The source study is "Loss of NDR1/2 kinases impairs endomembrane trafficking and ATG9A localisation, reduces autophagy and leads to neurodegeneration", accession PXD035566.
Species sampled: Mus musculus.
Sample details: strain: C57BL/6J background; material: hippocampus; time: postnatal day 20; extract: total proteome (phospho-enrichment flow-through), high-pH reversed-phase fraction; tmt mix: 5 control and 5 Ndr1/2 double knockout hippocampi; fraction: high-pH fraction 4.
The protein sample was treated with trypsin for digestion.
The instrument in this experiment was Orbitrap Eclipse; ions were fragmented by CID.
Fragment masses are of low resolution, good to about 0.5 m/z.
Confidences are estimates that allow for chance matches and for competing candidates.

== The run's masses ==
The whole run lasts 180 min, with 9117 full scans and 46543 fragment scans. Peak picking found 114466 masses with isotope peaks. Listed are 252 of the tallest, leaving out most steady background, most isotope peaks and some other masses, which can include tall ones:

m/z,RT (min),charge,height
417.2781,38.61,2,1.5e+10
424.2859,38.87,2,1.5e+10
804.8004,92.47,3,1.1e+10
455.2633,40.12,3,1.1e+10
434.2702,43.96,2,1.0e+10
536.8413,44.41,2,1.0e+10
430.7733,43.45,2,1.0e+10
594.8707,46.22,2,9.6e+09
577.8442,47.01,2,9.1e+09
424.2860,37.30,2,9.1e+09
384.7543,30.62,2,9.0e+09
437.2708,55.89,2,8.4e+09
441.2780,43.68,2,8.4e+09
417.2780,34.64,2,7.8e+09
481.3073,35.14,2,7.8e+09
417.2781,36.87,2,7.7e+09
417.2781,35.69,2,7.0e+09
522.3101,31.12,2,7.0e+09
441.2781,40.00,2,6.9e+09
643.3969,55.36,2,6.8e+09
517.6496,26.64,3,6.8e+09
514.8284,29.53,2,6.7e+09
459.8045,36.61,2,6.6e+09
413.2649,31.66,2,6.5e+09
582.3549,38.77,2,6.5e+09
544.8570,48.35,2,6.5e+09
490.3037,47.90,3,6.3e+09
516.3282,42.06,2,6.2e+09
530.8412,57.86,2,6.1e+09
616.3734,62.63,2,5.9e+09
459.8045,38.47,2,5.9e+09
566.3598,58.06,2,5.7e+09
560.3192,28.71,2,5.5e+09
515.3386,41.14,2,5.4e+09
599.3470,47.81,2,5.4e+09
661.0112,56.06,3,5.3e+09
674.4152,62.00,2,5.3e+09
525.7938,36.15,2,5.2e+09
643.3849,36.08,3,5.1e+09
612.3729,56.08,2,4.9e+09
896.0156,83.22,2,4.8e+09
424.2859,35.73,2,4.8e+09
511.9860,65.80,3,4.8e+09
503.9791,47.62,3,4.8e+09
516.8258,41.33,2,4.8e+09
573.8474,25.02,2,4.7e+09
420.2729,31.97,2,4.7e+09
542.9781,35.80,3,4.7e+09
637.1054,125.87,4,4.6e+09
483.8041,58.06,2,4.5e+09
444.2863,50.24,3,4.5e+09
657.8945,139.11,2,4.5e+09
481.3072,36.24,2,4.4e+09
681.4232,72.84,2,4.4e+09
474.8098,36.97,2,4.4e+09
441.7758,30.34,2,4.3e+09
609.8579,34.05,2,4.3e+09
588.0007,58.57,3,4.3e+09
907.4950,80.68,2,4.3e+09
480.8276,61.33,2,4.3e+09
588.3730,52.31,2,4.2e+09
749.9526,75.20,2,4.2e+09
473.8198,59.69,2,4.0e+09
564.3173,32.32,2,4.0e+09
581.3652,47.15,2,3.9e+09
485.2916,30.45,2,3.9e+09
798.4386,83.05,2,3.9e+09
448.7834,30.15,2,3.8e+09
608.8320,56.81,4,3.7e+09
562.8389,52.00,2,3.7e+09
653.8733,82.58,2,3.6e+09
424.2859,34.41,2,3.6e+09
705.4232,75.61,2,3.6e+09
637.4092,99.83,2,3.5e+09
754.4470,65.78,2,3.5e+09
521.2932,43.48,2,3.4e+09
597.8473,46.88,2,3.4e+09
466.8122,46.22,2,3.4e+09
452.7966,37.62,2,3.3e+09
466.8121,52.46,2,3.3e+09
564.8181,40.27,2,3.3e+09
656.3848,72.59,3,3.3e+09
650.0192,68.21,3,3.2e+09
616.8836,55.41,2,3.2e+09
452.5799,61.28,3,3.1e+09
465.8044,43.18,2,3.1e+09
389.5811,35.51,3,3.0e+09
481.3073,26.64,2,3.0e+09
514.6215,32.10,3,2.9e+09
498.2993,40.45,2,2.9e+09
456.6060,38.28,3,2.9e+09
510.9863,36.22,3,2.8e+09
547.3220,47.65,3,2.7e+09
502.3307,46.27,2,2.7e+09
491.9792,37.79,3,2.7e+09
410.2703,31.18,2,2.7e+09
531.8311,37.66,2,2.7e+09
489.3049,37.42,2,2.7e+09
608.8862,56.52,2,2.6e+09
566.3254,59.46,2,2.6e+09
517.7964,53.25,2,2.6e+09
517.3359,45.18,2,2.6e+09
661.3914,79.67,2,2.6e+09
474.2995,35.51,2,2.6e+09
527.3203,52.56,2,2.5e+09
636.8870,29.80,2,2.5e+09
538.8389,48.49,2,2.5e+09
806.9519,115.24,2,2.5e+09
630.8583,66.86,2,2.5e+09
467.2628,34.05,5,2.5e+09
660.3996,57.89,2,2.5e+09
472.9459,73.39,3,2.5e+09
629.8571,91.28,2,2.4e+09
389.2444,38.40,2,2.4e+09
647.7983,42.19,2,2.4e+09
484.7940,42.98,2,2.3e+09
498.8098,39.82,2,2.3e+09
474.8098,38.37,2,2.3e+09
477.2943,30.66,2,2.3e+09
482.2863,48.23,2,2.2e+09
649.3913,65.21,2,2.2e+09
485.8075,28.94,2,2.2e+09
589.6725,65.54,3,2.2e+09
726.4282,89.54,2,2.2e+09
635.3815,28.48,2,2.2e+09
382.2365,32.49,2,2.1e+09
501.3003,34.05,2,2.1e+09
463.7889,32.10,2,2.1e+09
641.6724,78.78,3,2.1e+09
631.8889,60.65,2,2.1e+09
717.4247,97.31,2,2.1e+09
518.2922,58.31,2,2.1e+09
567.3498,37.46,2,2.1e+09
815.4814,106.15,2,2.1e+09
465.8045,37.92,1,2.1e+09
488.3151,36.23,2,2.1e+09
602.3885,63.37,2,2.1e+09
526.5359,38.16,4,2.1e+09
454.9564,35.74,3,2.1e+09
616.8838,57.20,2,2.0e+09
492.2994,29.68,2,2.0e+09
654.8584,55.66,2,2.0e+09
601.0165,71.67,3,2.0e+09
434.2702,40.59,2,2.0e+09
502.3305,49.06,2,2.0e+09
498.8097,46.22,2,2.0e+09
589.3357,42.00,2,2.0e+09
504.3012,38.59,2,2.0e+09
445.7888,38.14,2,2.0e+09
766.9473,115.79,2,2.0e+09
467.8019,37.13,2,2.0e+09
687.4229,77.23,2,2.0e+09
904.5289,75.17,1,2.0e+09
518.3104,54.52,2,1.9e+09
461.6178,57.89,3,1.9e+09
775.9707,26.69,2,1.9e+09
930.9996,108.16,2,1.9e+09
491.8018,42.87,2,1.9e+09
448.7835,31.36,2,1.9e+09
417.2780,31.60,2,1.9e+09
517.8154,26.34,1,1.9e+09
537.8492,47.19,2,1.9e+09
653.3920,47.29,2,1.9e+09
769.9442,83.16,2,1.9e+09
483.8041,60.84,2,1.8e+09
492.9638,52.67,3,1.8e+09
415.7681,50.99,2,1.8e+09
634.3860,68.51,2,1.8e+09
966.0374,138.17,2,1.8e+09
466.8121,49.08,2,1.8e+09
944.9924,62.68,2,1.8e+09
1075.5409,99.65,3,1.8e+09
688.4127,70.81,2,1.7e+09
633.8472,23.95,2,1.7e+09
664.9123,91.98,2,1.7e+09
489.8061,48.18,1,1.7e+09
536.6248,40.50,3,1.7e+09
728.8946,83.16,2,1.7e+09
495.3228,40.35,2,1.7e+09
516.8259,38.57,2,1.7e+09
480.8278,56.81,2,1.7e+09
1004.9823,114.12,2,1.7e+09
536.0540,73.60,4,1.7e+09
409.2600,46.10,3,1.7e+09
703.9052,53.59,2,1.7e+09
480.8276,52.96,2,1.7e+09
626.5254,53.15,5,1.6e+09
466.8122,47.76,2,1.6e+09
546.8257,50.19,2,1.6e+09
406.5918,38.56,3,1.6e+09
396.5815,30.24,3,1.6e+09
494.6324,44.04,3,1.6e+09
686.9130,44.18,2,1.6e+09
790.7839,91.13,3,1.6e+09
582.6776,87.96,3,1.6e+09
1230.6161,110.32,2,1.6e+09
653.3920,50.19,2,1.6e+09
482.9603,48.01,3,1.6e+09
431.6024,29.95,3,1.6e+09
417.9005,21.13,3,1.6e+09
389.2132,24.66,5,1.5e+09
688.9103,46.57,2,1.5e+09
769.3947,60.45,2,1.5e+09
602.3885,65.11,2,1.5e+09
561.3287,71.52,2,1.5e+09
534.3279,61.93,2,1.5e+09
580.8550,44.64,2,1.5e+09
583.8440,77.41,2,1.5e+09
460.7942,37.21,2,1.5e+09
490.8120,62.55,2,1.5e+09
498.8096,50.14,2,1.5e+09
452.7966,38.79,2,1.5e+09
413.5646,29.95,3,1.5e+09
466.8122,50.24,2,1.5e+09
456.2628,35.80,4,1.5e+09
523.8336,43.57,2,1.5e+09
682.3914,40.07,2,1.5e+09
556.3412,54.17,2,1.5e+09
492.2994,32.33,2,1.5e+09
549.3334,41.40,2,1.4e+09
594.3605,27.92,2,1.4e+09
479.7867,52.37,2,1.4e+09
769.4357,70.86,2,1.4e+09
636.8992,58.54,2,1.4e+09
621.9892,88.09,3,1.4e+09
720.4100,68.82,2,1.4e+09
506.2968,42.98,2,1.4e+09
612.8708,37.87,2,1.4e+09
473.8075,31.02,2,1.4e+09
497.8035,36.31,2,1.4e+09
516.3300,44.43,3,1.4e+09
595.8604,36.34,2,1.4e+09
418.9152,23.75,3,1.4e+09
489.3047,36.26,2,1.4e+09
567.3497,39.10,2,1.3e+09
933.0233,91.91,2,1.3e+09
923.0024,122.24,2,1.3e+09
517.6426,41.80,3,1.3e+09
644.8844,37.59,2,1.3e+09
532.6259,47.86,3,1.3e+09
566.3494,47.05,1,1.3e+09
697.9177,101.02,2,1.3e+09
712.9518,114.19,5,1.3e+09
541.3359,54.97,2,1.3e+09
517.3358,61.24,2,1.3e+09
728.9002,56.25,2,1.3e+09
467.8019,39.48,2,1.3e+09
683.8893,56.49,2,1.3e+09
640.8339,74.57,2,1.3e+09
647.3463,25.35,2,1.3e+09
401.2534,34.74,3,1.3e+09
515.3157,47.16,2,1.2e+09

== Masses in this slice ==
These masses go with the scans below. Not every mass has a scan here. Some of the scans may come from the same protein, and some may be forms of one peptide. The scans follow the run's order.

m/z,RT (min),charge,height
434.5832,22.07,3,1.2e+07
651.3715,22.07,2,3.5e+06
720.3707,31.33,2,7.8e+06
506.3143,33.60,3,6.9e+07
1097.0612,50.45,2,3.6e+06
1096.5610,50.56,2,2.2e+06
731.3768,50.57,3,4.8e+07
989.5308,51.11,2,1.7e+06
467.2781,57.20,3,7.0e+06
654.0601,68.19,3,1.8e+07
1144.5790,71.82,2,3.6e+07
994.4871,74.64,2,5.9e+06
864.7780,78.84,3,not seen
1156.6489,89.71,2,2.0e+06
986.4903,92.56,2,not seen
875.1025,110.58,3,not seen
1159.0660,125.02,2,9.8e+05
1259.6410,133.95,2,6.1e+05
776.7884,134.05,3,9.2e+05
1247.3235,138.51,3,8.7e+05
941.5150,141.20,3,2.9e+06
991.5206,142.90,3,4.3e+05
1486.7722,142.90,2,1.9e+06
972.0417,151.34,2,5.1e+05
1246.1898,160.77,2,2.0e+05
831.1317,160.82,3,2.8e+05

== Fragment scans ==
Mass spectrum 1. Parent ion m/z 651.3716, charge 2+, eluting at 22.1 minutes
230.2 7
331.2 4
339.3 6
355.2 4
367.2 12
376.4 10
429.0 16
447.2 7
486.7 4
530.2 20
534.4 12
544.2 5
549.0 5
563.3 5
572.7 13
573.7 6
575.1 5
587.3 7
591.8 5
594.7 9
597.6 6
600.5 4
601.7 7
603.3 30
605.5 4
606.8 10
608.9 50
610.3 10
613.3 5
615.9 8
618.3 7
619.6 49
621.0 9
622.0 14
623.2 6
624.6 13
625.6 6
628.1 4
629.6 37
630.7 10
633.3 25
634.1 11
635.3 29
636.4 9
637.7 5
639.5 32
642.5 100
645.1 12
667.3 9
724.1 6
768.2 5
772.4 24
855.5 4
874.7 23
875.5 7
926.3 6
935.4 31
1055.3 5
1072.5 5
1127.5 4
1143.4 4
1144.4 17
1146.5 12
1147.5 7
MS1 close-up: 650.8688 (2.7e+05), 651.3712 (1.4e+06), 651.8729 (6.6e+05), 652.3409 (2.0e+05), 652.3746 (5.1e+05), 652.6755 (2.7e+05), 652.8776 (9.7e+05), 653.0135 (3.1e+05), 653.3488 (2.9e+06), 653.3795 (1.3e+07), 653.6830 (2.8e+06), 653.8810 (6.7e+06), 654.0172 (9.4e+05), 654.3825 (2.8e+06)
Candidate: (tmt)-HYHTSAK(tmt)
ID confidence: secure, 99%
Fragment assignments: 367.2 b1; 376.4 y1; 447.2 y2; 530.2 b2; 534.4 y3; 618.3 y4-NH3; 635.3 y4; 636.4 y4 iso1; 639.5 a3; 642.5 parent-H2O++; 667.3 b3; 772.4 y5; 926.3 b6; 935.4 y6

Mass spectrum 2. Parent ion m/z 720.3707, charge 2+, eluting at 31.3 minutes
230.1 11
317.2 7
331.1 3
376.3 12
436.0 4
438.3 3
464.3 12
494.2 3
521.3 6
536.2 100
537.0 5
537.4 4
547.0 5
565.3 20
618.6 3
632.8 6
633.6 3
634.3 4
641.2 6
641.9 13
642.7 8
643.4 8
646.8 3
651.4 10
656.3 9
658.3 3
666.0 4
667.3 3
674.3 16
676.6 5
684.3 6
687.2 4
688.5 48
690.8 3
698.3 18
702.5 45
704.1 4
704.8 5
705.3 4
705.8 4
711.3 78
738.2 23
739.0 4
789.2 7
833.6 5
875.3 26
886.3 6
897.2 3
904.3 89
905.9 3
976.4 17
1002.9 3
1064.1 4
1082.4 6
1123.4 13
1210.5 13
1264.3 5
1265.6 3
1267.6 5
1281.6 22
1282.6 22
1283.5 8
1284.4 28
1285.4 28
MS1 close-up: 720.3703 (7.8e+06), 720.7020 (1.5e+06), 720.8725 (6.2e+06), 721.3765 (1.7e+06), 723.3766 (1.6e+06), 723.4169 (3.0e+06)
Candidate: (tmt)-SFTHSDC(cam)K(tmt)
ID confidence: secure, 99%
Fragment assignments: 317.2 b1; 376.3 y1; 438.3 y5++; 464.3 b2; 536.2 y2; 565.3 b3; 634.3 y3-NH3; 651.4 y3; 674.3 a4; 684.3 b4-H2O; 702.5 b4; 711.3 parent-H2O++; 738.2 y4; 739.0 y4 iso1; 789.2 b5; 875.3 y5; 886.3 b6-H2O; 904.3 b6; 976.4 y6; 1123.4 y7

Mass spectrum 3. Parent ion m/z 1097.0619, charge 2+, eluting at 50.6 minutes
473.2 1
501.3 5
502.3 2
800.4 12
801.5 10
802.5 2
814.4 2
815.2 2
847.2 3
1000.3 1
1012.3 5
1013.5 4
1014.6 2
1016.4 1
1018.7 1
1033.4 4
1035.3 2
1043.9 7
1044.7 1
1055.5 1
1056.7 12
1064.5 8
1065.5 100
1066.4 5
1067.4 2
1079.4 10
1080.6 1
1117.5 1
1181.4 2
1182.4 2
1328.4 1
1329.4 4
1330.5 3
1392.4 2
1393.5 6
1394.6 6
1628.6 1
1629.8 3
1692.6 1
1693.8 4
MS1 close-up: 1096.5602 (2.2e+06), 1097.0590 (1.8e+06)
Candidate: (tmt)-VGDAQGM(ox)FEPDGGGRPK(tmt) isolated at M+1
ID confidence: uncertain, 55%
Fragment assignments: 501.3 b3; 502.3 b3 iso1; 800.4 y6; 1012.3 y8; 1033.4 b8-H2O

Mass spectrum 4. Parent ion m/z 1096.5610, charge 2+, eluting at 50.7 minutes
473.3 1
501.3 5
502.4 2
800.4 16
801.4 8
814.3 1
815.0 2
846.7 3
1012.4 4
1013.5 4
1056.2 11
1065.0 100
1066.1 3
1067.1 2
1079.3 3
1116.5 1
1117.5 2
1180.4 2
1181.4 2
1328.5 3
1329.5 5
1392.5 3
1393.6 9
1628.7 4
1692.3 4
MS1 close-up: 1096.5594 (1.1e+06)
Candidate: (tmt)-VGDAQGM(ox)FEPDGGGRPK(tmt)
ID confidence: probable, 90%
Fragment assignments: 501.3 b3; 502.4 b3 iso1; 800.4 y6; 801.4 y6 iso1; 846.7 y14++; 1012.4 y8; 1180.4 b9; 1392.5 b11

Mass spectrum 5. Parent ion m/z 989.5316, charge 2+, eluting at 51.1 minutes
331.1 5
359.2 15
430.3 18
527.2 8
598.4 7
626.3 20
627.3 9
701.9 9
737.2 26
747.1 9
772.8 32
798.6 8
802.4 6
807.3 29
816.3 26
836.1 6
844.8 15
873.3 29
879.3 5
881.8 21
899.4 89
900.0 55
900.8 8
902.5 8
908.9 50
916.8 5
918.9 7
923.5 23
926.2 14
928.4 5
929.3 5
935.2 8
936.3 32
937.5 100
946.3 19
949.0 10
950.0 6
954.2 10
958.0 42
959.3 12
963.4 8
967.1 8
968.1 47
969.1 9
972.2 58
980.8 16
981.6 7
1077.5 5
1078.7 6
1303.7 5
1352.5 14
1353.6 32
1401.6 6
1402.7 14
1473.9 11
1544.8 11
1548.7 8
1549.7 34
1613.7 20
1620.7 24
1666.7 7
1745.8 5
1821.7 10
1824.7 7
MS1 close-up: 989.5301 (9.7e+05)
Candidate: (tmt)-EAPVPRPTPQVAASGGQS
ID confidence: secure, 98%
Fragment assignments: 359.2 b1; 430.3 b2; 527.2 b3; 598.4 a4; 626.3 b4; 627.3 b4 iso1; 737.2 b12++; 772.8 b13++; 879.3 b6; 937.5 b17++; 980.8 parent-H2O++; 1077.5 b8; 1352.5 y14; 1401.6 b11; 1548.7 y16; 1613.7 b14-NH3

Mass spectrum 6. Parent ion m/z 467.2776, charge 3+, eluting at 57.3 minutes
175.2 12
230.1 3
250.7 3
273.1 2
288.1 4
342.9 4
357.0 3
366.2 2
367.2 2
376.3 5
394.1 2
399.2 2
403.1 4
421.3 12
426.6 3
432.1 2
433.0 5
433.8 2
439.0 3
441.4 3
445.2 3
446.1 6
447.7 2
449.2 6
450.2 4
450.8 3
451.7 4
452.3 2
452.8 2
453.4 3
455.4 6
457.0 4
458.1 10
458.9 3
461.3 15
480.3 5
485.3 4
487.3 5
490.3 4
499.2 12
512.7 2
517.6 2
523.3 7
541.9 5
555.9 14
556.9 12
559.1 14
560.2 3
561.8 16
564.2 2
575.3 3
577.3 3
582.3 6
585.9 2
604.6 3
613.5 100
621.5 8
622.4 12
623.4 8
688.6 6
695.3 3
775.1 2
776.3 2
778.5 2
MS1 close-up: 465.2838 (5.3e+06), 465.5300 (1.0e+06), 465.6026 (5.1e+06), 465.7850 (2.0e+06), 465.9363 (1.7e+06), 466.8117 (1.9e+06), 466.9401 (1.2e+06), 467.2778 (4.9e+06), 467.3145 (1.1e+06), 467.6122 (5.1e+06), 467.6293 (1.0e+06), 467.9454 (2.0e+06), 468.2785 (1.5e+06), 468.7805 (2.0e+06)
Candidate: (tmt)-NRVLEGVIDR
ID confidence: probable, 95%
Fragment assignments: 175.2 y1; 421.3 b5++; 461.3 parent-H2O+++; 499.2 b7++; 555.9 b8++; 613.5 b9++

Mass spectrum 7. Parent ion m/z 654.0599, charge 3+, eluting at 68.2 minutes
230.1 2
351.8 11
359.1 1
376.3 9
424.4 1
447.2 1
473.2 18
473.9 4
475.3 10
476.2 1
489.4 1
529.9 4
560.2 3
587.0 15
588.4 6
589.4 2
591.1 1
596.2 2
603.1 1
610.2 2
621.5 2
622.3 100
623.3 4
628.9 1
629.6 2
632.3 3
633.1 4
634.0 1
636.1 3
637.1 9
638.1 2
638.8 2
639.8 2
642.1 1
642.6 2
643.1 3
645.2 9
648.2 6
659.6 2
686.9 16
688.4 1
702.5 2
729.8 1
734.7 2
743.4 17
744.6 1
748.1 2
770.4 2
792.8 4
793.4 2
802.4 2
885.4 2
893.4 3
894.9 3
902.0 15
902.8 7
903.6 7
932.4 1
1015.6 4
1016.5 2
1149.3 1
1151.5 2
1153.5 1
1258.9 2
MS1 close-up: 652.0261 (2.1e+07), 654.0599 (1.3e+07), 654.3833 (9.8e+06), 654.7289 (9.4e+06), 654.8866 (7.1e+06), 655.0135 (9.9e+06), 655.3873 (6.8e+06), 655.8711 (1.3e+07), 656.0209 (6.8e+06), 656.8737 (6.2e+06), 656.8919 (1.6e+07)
Candidate: (tmt)-K(tmt)DQDLNEALVK(tmt)
ID confidence: secure, 99%
Fragment assignments: 351.8 b2++; 376.3 y1; 473.2 b4++; 475.3 y2; 476.2 y2 iso1; 529.9 b5++; 587.0 b6++; 588.4 y3; 589.4 y3 iso1; 648.2 parent-H2O+++; 659.6 y4; 686.9 b8++; 702.5 b2; 743.4 b9++; 1015.6 y7; 1016.5 y7 iso1

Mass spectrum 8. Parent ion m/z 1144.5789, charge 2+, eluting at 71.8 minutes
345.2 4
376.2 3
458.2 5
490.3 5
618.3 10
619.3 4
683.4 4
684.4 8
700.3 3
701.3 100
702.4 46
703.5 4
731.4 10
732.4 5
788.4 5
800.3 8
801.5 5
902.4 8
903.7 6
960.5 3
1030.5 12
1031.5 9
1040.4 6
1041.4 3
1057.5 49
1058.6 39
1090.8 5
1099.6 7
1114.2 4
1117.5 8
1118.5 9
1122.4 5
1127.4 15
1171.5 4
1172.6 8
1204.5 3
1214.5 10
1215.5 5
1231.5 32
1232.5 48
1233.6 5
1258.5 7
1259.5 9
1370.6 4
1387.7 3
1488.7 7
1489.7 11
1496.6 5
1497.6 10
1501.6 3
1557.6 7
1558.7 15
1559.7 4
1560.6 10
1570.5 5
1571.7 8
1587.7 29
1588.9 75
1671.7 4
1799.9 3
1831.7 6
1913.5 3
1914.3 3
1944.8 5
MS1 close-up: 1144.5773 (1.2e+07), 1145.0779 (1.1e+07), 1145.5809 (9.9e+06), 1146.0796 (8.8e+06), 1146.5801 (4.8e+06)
Candidate: (tmt)-DIC(cam)IGNQSNPC(cam)VPNNK(tmt)
ID confidence: secure, 99%
Fragment assignments: 345.2 b1; 376.2 y1; 458.2 b2; 490.3 y2; 618.3 b3; 619.3 b3 iso1; 683.4 y4-H2O; 684.4 y4-NH3; 701.3 y4; 702.4 y4 iso1; 731.4 b4; 732.4 b4 iso1; 788.4 b5; 800.3 y5; 801.5 y5 iso1; 902.4 b6; 960.5 y6; 1030.5 b7; 1031.5 b7 iso1; 1040.4 y7-NH3; 1041.4 y7-NH3 iso1; 1057.5 y7; 1058.6 y7 iso1; 1117.5 b8; 1171.5 y8; 1214.5 b9-NH3; 1215.5 b9-NH3 iso1; 1231.5 b9; 1258.5 y9; 1488.7 b11; 1557.6 y12; 1587.7 b12

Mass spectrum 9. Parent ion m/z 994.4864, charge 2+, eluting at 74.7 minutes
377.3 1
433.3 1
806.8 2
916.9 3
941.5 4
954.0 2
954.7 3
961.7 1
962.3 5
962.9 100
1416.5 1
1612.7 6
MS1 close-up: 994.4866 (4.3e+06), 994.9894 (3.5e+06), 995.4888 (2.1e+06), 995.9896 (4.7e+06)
Candidate: (tmt)-M(ox)PVC(cam)YQC(cam)LEEGK(tmt)
ID confidence: probable, 90%
Fragment assignments: 377.3 b1; 433.3 y2; 1612.7 b11

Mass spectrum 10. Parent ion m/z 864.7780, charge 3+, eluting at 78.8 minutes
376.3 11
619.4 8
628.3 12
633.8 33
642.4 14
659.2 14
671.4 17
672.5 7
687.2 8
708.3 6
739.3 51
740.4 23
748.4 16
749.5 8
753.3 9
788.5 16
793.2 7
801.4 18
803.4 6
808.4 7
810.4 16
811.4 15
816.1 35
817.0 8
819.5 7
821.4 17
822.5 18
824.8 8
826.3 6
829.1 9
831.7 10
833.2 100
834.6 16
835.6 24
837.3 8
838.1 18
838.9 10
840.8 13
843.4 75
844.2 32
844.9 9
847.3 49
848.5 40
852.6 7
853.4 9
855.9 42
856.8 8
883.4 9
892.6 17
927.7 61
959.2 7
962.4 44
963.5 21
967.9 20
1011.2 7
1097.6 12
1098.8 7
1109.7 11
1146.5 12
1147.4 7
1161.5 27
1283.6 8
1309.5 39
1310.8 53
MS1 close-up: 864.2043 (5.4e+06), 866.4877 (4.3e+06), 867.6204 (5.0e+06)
Candidate: (tmt)-GALSLYQPSHPDSSLAPGPSEPR
ID confidence: secure, 99%
Fragment assignments: 642.4 y6 or b10++; 671.4 b5; 672.5 b5 iso1; 708.3 y20+++; 739.3 y7; 740.4 y7 iso1; 748.4 b12++; 810.4 y8; 816.1 y16++; 826.3 b14-H2O++; 834.6 b6; 835.6 b14++; 927.7 b16++; 962.4 b7; 963.5 b7 iso1; 1097.6 y11; 1146.5 b9; 1147.4 b9 iso1; 1161.5 b21++; 1283.6 b10; 1309.5 y13

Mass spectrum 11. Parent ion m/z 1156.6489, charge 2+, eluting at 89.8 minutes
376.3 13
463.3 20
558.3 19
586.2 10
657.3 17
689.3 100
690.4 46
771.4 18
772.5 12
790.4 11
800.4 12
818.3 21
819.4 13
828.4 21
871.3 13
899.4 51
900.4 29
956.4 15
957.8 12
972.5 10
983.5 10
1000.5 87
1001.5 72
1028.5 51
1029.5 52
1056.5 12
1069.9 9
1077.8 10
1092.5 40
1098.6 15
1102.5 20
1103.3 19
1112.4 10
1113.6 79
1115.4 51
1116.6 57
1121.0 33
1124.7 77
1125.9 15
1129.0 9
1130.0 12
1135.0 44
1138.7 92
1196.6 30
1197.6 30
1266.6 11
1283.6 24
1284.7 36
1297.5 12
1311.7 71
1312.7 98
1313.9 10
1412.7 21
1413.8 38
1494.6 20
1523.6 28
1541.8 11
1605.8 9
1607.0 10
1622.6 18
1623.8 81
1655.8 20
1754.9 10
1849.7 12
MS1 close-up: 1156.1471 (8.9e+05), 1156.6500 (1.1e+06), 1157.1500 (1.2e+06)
Candidate: (tmt)-LSQVNGATPVSPIEPESK(tmt) isolated at M+1
ID confidence: uncertain, 55%
Alternatives: (tmt)-LSQVN(deam)GATPVSPIEPESK(tmt) (uncertain, 45%)
Fragment assignments for the leading candidate: 376.3 y1; 463.3 y2; 558.3 b3; 657.3 b4; 689.3 y4; 690.4 y4 iso1; 771.4 b5; 800.4 a6 or y5-H2O; 818.3 y5; 819.4 y5 iso1; 828.4 b6; 899.4 b7; 900.4 b7 iso1; 972.5 a8; 983.5 b8-NH3; 1000.5 b8; 1028.5 y7; 1098.6 y8-NH3; 1115.4 y8; 1196.6 b10; 1197.6 y9-NH3; 1266.6 b11-NH3; 1283.6 b11; 1311.7 y10; 1412.7 y11; 1605.8 b14-NH3

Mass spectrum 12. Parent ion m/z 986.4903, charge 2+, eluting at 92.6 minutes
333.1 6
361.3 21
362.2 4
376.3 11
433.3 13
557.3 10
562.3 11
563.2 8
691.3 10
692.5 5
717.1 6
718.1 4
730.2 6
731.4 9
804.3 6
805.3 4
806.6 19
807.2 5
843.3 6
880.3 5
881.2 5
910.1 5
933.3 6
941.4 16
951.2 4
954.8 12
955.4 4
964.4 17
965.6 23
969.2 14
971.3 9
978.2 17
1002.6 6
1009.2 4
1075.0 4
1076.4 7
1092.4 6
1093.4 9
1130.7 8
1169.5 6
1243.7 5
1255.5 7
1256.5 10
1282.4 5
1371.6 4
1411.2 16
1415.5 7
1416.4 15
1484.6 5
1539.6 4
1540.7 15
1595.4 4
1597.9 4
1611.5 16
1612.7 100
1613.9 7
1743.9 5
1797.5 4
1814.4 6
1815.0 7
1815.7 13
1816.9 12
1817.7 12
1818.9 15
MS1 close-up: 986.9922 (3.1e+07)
Candidate: (tmt)-MPVC(cam)YQC(cam)LEEGK(tmt)
ID confidence: secure, 99%
Fragment assignments: 333.1 a1; 361.3 b1; 362.2 b1 iso1; 376.3 y1; 433.3 y2; 557.3 b3; 562.3 y3; 691.3 y4; 804.3 y5; 805.3 y5 iso1; 806.6 y11++; 880.3 b5; 964.4 y6; 1092.4 y7; 1255.5 y8; 1415.5 y9; 1539.6 b10; 1611.5 y11

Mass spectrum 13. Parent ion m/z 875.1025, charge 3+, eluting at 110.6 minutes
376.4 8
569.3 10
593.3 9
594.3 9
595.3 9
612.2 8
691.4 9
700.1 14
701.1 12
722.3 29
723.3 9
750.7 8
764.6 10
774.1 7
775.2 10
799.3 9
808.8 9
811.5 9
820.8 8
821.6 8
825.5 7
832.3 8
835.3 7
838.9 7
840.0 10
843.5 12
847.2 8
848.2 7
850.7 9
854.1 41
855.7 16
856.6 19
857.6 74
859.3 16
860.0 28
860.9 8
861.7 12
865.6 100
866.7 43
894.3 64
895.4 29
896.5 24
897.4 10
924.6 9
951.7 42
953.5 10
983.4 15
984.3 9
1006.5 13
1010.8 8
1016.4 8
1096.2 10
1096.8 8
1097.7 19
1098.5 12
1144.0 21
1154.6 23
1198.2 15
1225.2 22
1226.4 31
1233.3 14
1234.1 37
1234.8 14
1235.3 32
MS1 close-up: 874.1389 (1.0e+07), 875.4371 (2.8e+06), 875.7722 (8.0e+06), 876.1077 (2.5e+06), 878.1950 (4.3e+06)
Candidate: (tmt)-SIYEGDNSFRELSPVSFQYR
ID confidence: secure, 99%
Fragment assignments: 593.3 b3; 595.3 y4-H2O; 700.1 b10++ or y5; 722.3 b4; 723.3 b4 iso1; 764.6 b11++ or y12++; 799.3 y6; 808.8 y13++; 820.8 b12++; 865.6 y14++; 894.3 b6; 895.4 b6 iso1; 951.7 y16++; 953.5 b15-H2O++; 983.4 y8; 984.3 y8 iso1; 1016.4 y17++; 1097.7 y18++; 1225.2 b19++

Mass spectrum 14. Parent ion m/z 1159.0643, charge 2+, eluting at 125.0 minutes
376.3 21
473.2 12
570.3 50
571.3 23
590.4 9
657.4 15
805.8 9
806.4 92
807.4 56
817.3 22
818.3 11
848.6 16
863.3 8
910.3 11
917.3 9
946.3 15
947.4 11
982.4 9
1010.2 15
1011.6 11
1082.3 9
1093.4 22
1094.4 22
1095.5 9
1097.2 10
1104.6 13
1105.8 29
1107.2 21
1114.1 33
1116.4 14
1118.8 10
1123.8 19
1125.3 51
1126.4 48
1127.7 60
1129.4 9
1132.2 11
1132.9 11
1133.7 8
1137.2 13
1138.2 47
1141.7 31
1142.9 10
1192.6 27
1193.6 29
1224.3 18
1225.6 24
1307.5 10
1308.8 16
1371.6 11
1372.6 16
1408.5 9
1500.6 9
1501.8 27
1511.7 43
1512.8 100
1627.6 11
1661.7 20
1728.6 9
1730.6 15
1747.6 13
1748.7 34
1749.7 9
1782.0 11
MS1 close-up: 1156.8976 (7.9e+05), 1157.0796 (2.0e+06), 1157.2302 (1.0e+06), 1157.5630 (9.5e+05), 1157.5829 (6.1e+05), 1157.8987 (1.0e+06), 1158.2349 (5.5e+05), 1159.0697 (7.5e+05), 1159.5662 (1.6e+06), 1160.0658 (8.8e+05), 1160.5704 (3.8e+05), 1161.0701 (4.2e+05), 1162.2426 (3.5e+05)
Candidate: (tmt)-SC(cam)LTN(deam)GFDVFEC(cam)SPPK(tmt)
ID confidence: secure, 98%
Fragment assignments: 376.3 y1; 473.2 y2; 570.3 y3; 571.3 y3 iso1; 590.4 b3; 657.4 y4; 806.4 b5; 807.4 b5 iso1; 817.3 y5; 818.3 y5 iso1; 863.3 b6; 946.3 y6; 947.4 y6 iso1; 982.4 a7; 1010.2 b7; 1093.4 y7; 1125.3 b8; 1192.6 y8; 1224.3 b9; 1307.5 y9; 1371.6 b10; 1500.6 b11; 1511.7 y11; 1730.6 b13-NH3; 1747.6 b13

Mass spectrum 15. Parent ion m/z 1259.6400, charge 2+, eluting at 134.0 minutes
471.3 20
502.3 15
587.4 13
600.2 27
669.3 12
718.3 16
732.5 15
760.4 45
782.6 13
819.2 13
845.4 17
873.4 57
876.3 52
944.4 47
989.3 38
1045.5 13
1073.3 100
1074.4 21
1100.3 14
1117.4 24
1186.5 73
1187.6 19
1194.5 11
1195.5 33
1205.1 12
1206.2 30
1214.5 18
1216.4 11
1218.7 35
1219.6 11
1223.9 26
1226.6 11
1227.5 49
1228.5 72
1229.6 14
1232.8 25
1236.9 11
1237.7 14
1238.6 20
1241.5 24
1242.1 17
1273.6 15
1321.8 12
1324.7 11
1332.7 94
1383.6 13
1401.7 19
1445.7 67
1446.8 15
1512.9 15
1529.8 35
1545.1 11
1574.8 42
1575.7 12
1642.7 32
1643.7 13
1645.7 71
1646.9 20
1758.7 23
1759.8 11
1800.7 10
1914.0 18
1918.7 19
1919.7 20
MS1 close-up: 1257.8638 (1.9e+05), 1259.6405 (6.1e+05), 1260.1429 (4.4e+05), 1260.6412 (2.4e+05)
Candidate: (tmt)-LQEC(cam)IAELSQQLGTSEQAQR
ID confidence: secure, 99%
Fragment assignments: 471.3 b2; 502.3 y4; 600.2 b3; 718.3 y6; 760.4 b4; 819.2 y7; 845.4 a5; 873.4 b5; 876.3 y8; 944.4 b6; 989.3 y9; 1045.5 a7; 1073.3 b7; 1074.4 b7 iso1; 1117.4 y10; 1186.5 b8; 1187.6 b8 iso1; 1273.6 b9; 1332.7 y12; 1383.6 b10-H2O; 1401.7 b10; 1445.7 y13; 1446.8 y13 iso1; 1529.8 b11; 1574.8 y14; 1575.7 y14 iso1; 1642.7 b12; 1643.7 b12 iso1; 1645.7 y15; 1646.9 y15 iso1; 1758.7 y16; 1759.8 y16 iso1; 1800.7 b14; 1918.7 y17; 1919.7 y17 iso1

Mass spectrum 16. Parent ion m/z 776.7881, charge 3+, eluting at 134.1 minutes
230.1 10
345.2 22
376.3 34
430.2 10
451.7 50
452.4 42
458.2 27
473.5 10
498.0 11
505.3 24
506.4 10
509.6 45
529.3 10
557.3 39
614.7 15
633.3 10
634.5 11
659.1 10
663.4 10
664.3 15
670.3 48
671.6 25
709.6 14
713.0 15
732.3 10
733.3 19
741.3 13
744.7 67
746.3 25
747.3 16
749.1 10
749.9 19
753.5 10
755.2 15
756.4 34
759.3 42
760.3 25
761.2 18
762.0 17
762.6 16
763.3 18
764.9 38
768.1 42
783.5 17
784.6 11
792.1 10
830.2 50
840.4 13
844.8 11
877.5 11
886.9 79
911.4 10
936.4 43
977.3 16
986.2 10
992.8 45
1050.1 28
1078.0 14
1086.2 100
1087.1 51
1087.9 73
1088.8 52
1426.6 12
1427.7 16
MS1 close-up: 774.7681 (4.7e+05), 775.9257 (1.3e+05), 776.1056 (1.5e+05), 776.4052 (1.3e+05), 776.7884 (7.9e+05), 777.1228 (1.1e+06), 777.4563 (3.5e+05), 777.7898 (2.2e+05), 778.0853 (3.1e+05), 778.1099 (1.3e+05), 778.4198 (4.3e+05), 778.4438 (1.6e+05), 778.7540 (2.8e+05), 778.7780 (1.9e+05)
Candidate: (tmt)-DLVLLGATAVEDRLQEK(tmt)
ID confidence: secure, 99%
Fragment assignments: 345.2 b1; 376.3 y1; 430.2 a2; 451.7 y5++; 458.2 b2; 473.5 y10+++; 505.3 y2; 506.4 y2 iso1; 529.3 a3; 557.3 b3; 633.3 y3; 659.1 y9++; 670.3 b4; 709.6 y10++; 744.7 y11++; 746.3 y4; 747.3 y4 iso1; 783.5 b5; 792.1 b13++; 830.2 y13++; 840.4 b6; 877.5 y14-H2O++; 886.9 y14++; 936.4 y15++; 977.3 b16++; 992.8 y16++

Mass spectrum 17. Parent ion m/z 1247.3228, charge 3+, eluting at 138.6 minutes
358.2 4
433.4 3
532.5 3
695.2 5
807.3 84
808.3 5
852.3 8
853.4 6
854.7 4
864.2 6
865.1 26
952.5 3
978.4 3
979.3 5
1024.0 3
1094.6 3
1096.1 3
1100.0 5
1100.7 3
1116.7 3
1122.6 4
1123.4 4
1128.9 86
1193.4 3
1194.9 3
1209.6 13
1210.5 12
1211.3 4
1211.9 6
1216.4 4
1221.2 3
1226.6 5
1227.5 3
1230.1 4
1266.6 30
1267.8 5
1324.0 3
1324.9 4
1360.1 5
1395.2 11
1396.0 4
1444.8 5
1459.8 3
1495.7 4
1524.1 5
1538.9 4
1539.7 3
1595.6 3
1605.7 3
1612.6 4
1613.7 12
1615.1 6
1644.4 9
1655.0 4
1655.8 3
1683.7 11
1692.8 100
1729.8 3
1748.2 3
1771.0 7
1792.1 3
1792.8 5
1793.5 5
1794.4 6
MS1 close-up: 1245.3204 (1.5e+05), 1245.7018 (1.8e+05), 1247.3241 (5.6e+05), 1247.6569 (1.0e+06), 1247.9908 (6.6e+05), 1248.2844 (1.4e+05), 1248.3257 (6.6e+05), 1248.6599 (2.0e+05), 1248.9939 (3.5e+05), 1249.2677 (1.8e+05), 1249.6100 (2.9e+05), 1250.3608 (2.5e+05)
Candidate: (tmt)-QPPLSTVAADGYILELDDGSGGQFREVYVGK(tmt)
ID confidence: secure, 99%
Fragment assignments: 807.3 y13++; 952.5 b7; 978.4 y16++; 1094.6 b9; 1209.6 b10; 1210.5 b10 iso1; 1226.6 y8; 1227.5 y8 iso1; 1266.6 b11; 1267.8 b11 iso1; 1395.2 y24++; 1683.7 y30-NH3++

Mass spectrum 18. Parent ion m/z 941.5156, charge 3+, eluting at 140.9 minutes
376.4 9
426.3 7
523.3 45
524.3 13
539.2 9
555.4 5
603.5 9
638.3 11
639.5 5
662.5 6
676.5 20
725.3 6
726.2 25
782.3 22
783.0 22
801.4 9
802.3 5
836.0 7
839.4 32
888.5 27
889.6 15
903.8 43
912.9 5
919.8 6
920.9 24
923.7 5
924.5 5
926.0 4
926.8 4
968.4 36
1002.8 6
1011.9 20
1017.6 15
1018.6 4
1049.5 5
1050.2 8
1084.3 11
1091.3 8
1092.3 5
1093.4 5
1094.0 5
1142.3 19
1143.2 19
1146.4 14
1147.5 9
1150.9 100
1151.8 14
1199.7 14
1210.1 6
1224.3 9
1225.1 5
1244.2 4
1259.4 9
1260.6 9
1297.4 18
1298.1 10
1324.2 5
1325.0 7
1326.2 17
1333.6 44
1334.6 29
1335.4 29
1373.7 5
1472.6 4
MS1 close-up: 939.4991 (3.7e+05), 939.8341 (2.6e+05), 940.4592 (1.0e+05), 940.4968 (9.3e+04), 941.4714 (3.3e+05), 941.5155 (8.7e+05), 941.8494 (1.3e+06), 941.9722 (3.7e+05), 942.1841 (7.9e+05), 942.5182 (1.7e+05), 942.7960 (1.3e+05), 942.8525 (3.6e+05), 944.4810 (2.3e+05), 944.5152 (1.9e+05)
Candidate: (tmt)-PVLGENNRLEVIIEESYDFK(tmt)
ID confidence: secure, 99%
Fragment assignments: 376.4 y1; 426.3 b2; 523.3 y2; 524.3 y2 iso1; 539.2 b3; 555.4 b8++; 638.3 y3; 639.5 y3 iso1; 676.5 b10++; 725.3 b5; 726.2 b11++; 782.3 b12++; 801.4 y4; 802.3 y4 iso1; 839.4 b6; 888.5 y5; 889.6 y5 iso1; 903.8 b14++; 968.4 b15++; 1011.9 b16++; 1017.6 y6; 1018.6 y6 iso1; 1049.5 y15++; 1146.4 y7; 1147.5 y7 iso1; 1150.9 b18++; 1224.3 b19++

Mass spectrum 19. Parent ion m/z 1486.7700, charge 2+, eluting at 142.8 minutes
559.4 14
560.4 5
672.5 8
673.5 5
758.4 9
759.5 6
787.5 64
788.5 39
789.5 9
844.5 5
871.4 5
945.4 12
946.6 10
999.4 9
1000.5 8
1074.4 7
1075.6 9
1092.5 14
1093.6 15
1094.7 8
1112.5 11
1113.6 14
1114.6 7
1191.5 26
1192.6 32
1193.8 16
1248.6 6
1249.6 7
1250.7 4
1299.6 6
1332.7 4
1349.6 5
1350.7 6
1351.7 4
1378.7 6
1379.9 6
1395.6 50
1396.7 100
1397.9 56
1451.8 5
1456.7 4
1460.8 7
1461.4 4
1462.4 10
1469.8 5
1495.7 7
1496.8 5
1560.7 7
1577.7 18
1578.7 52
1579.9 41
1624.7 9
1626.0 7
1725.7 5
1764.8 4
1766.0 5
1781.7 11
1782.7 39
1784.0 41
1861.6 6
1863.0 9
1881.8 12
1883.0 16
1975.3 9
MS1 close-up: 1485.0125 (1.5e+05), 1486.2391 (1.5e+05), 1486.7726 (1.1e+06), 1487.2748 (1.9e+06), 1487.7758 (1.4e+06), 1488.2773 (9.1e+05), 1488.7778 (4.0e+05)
Candidate: (tmt)-SIELDGTFVGTEVPGELGALGTGPAEAR
ID confidence: secure, 99%
Fragment assignments: 559.4 b3; 560.4 b3 iso1; 672.5 b4; 673.5 b4 iso1; 758.4 y8; 787.5 b5; 788.5 b5 iso1; 844.5 b6; 871.4 y9; 945.4 b7; 999.4 y11; 1074.4 b8-H2O; 1092.5 b8; 1093.6 y23++; 1112.5 y12; 1191.5 b9; 1248.6 b10; 1349.6 b11; 1378.7 y15-NH3; 1395.6 y15; 1460.8 b12-H2O; 1560.7 b13-NH3; 1577.7 b13; 1764.8 y19-NH3; 1781.7 y19; 1863.0 y20-H2O

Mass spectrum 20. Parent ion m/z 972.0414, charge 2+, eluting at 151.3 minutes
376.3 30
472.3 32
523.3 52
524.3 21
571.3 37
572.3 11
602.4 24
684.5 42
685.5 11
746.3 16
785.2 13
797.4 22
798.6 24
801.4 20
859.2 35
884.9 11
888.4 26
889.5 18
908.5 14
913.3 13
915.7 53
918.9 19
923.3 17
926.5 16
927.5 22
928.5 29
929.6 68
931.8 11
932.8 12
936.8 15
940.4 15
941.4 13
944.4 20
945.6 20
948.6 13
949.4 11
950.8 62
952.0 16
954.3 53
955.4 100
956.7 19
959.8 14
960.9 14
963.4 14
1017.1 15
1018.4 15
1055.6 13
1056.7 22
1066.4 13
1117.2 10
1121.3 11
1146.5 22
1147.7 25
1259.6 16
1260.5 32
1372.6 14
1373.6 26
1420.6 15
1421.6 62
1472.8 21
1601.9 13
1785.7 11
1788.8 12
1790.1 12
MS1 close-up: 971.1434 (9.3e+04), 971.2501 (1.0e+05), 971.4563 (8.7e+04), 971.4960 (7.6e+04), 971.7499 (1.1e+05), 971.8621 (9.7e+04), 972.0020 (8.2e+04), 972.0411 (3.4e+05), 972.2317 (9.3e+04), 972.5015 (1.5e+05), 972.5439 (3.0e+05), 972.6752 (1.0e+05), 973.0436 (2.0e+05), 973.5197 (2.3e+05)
Relative to scan 18, the neutral mass is about 879.46 Da lighter. The peaks in common include scan 18's y1, y2, y4, y5 and y7.
Candidate: (tmt)-LEVIIEESYDFK(tmt)
ID confidence: secure, 99%
Fragment assignments: 376.3 y1; 472.3 b2; 523.3 y2; 524.3 y2 iso1; 571.3 b3; 572.3 b3 iso1; 684.5 b4; 685.5 b4 iso1; 797.4 b5; 801.4 y4; 888.4 y5; 889.5 y5 iso1; 908.5 b6-H2O; 926.5 b6; 1055.6 b7; 1146.5 y7; 1259.6 y8; 1372.6 y9; 1420.6 b10

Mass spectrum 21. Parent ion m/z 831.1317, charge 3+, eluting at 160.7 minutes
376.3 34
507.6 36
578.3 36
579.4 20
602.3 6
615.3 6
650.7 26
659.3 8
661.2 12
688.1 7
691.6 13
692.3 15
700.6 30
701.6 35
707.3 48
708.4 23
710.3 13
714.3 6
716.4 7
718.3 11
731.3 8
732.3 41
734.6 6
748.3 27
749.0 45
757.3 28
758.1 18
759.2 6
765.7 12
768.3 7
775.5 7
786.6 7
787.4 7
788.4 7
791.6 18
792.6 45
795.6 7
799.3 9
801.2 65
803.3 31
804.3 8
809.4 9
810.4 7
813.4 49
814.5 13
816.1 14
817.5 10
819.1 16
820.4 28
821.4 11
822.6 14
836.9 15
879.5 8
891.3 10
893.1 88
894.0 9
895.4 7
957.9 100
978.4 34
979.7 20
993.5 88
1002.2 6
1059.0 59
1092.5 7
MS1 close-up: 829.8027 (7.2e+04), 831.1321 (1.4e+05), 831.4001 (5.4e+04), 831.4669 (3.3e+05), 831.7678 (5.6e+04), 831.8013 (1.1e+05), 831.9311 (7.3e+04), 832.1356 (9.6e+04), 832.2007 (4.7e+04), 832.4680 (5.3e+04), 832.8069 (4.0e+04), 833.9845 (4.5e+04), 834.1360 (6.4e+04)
Candidate: (tmt)-DRLLAEETAATISAIEAMK(tmt)
ID confidence: secure, 99%
Fragment assignments: 376.3 y1; 578.3 y3; 615.3 b9++; 650.7 b10++; 700.6 b11++; 707.3 y4; 708.4 y4 iso1; 718.3 y12++; 757.3 b12++; 801.2 b13++; 820.4 y5; 821.4 y5 iso1; 836.9 b14++; 891.3 y6; 893.1 b15++; 957.9 b16++; 978.4 y7; 993.5 b17++; 1059.0 b18++

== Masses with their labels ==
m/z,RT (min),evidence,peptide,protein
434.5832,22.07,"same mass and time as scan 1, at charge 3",(tmt)-HYHTSAK(tmt),Rab21
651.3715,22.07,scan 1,(tmt)-HYHTSAK(tmt),Rab21
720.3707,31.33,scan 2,(tmt)-SFTHSDC(cam)K(tmt),Grin2b
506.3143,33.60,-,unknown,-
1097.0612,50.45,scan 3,(tmt)-VGDAQGM(ox)FEPDGGGRPK(tmt) isolated at M+1 (uncertain),"Slc8a2, if the peptide is right"
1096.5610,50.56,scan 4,(tmt)-VGDAQGM(ox)FEPDGGGRPK(tmt),Slc8a2
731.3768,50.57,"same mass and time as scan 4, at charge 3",(tmt)-VGDAQGM(ox)FEPDGGGRPK(tmt),Slc8a2
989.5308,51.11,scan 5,(tmt)-EAPVPRPTPQVAASGGQS,Ppp2r5b
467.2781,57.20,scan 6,(tmt)-NRVLEGVIDR,Trim9
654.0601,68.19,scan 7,(tmt)-K(tmt)DQDLNEALVK(tmt),Mprip
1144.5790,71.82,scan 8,(tmt)-DIC(cam)IGNQSNPC(cam)VPNNK(tmt),Grin2b
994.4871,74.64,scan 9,(tmt)-M(ox)PVC(cam)YQC(cam)LEEGK(tmt),Trim9
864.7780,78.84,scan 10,(tmt)-GALSLYQPSHPDSSLAPGPSEPR,Mprip
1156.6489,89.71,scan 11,(tmt)-LSQVNGATPVSPIEPESK(tmt) isolated at M+1 (uncertain),Mybbp1a
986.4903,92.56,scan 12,(tmt)-MPVC(cam)YQC(cam)LEEGK(tmt),Trim9
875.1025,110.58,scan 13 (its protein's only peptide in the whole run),(tmt)-SIYEGDNSFRELSPVSFQYR,Rwdd4 (rests on one peptide)
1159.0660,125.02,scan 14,(tmt)-SC(cam)LTN(deam)GFDVFEC(cam)SPPK(tmt),Coro2a
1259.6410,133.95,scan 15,(tmt)-LQEC(cam)IAELSQQLGTSEQAQR,Mprip
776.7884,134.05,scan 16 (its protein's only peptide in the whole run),(tmt)-DLVLLGATAVEDRLQEK(tmt),Atp11a (rests on one peptide)
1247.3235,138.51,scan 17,(tmt)-QPPLSTVAADGYILELDDGSGGQFREVYVGK(tmt),Trim9
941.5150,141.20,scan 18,(tmt)-PVLGENNRLEVIIEESYDFK(tmt),Slc8a2
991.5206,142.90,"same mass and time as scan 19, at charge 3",(tmt)-SIELDGTFVGTEVPGELGALGTGPAEAR,Slc8a2
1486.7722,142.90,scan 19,(tmt)-SIELDGTFVGTEVPGELGALGTGPAEAR,Slc8a2
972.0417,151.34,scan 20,(tmt)-LEVIIEESYDFK(tmt),Slc8a2
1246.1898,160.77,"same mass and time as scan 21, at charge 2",(tmt)-DRLLAEETAATISAIEAMK(tmt),Mprip
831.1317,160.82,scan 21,(tmt)-DRLLAEETAATISAIEAMK(tmt),Mprip

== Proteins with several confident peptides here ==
- Scans 2 and 8: 2 peptides of Glutamate receptor ionotropic, NMDA 2B (Grin2b, Q01097). These scans cover residues 940-947 and 1443-1458 of its 1482 residues.
- Scans 4, 18, 19 and 20: 4 peptides of Sodium/calcium exchanger 2 (Slc8a2, Q8K596). These scans cover residues 279-306, 487-503 and 651-670 of its 921 residues. Scan 3 may belong here too.
- Scans 6, 9, 12 and 17: 3 peptides of E3 ubiquitin-protein ligase TRIM9 (Trim9, Q8C7M3). These scans cover residues 148-157, 246-257 and 464-494 of its 817 residues.
- Scans 7, 10, 15 and 21: 4 peptides of Myosin phosphatase Rho-interacting protein (Mprip, Q5SWZ5). These scans cover residues 838-857, 1029-1039, 1873-1895 and 1989-2007 of its 2269 residues.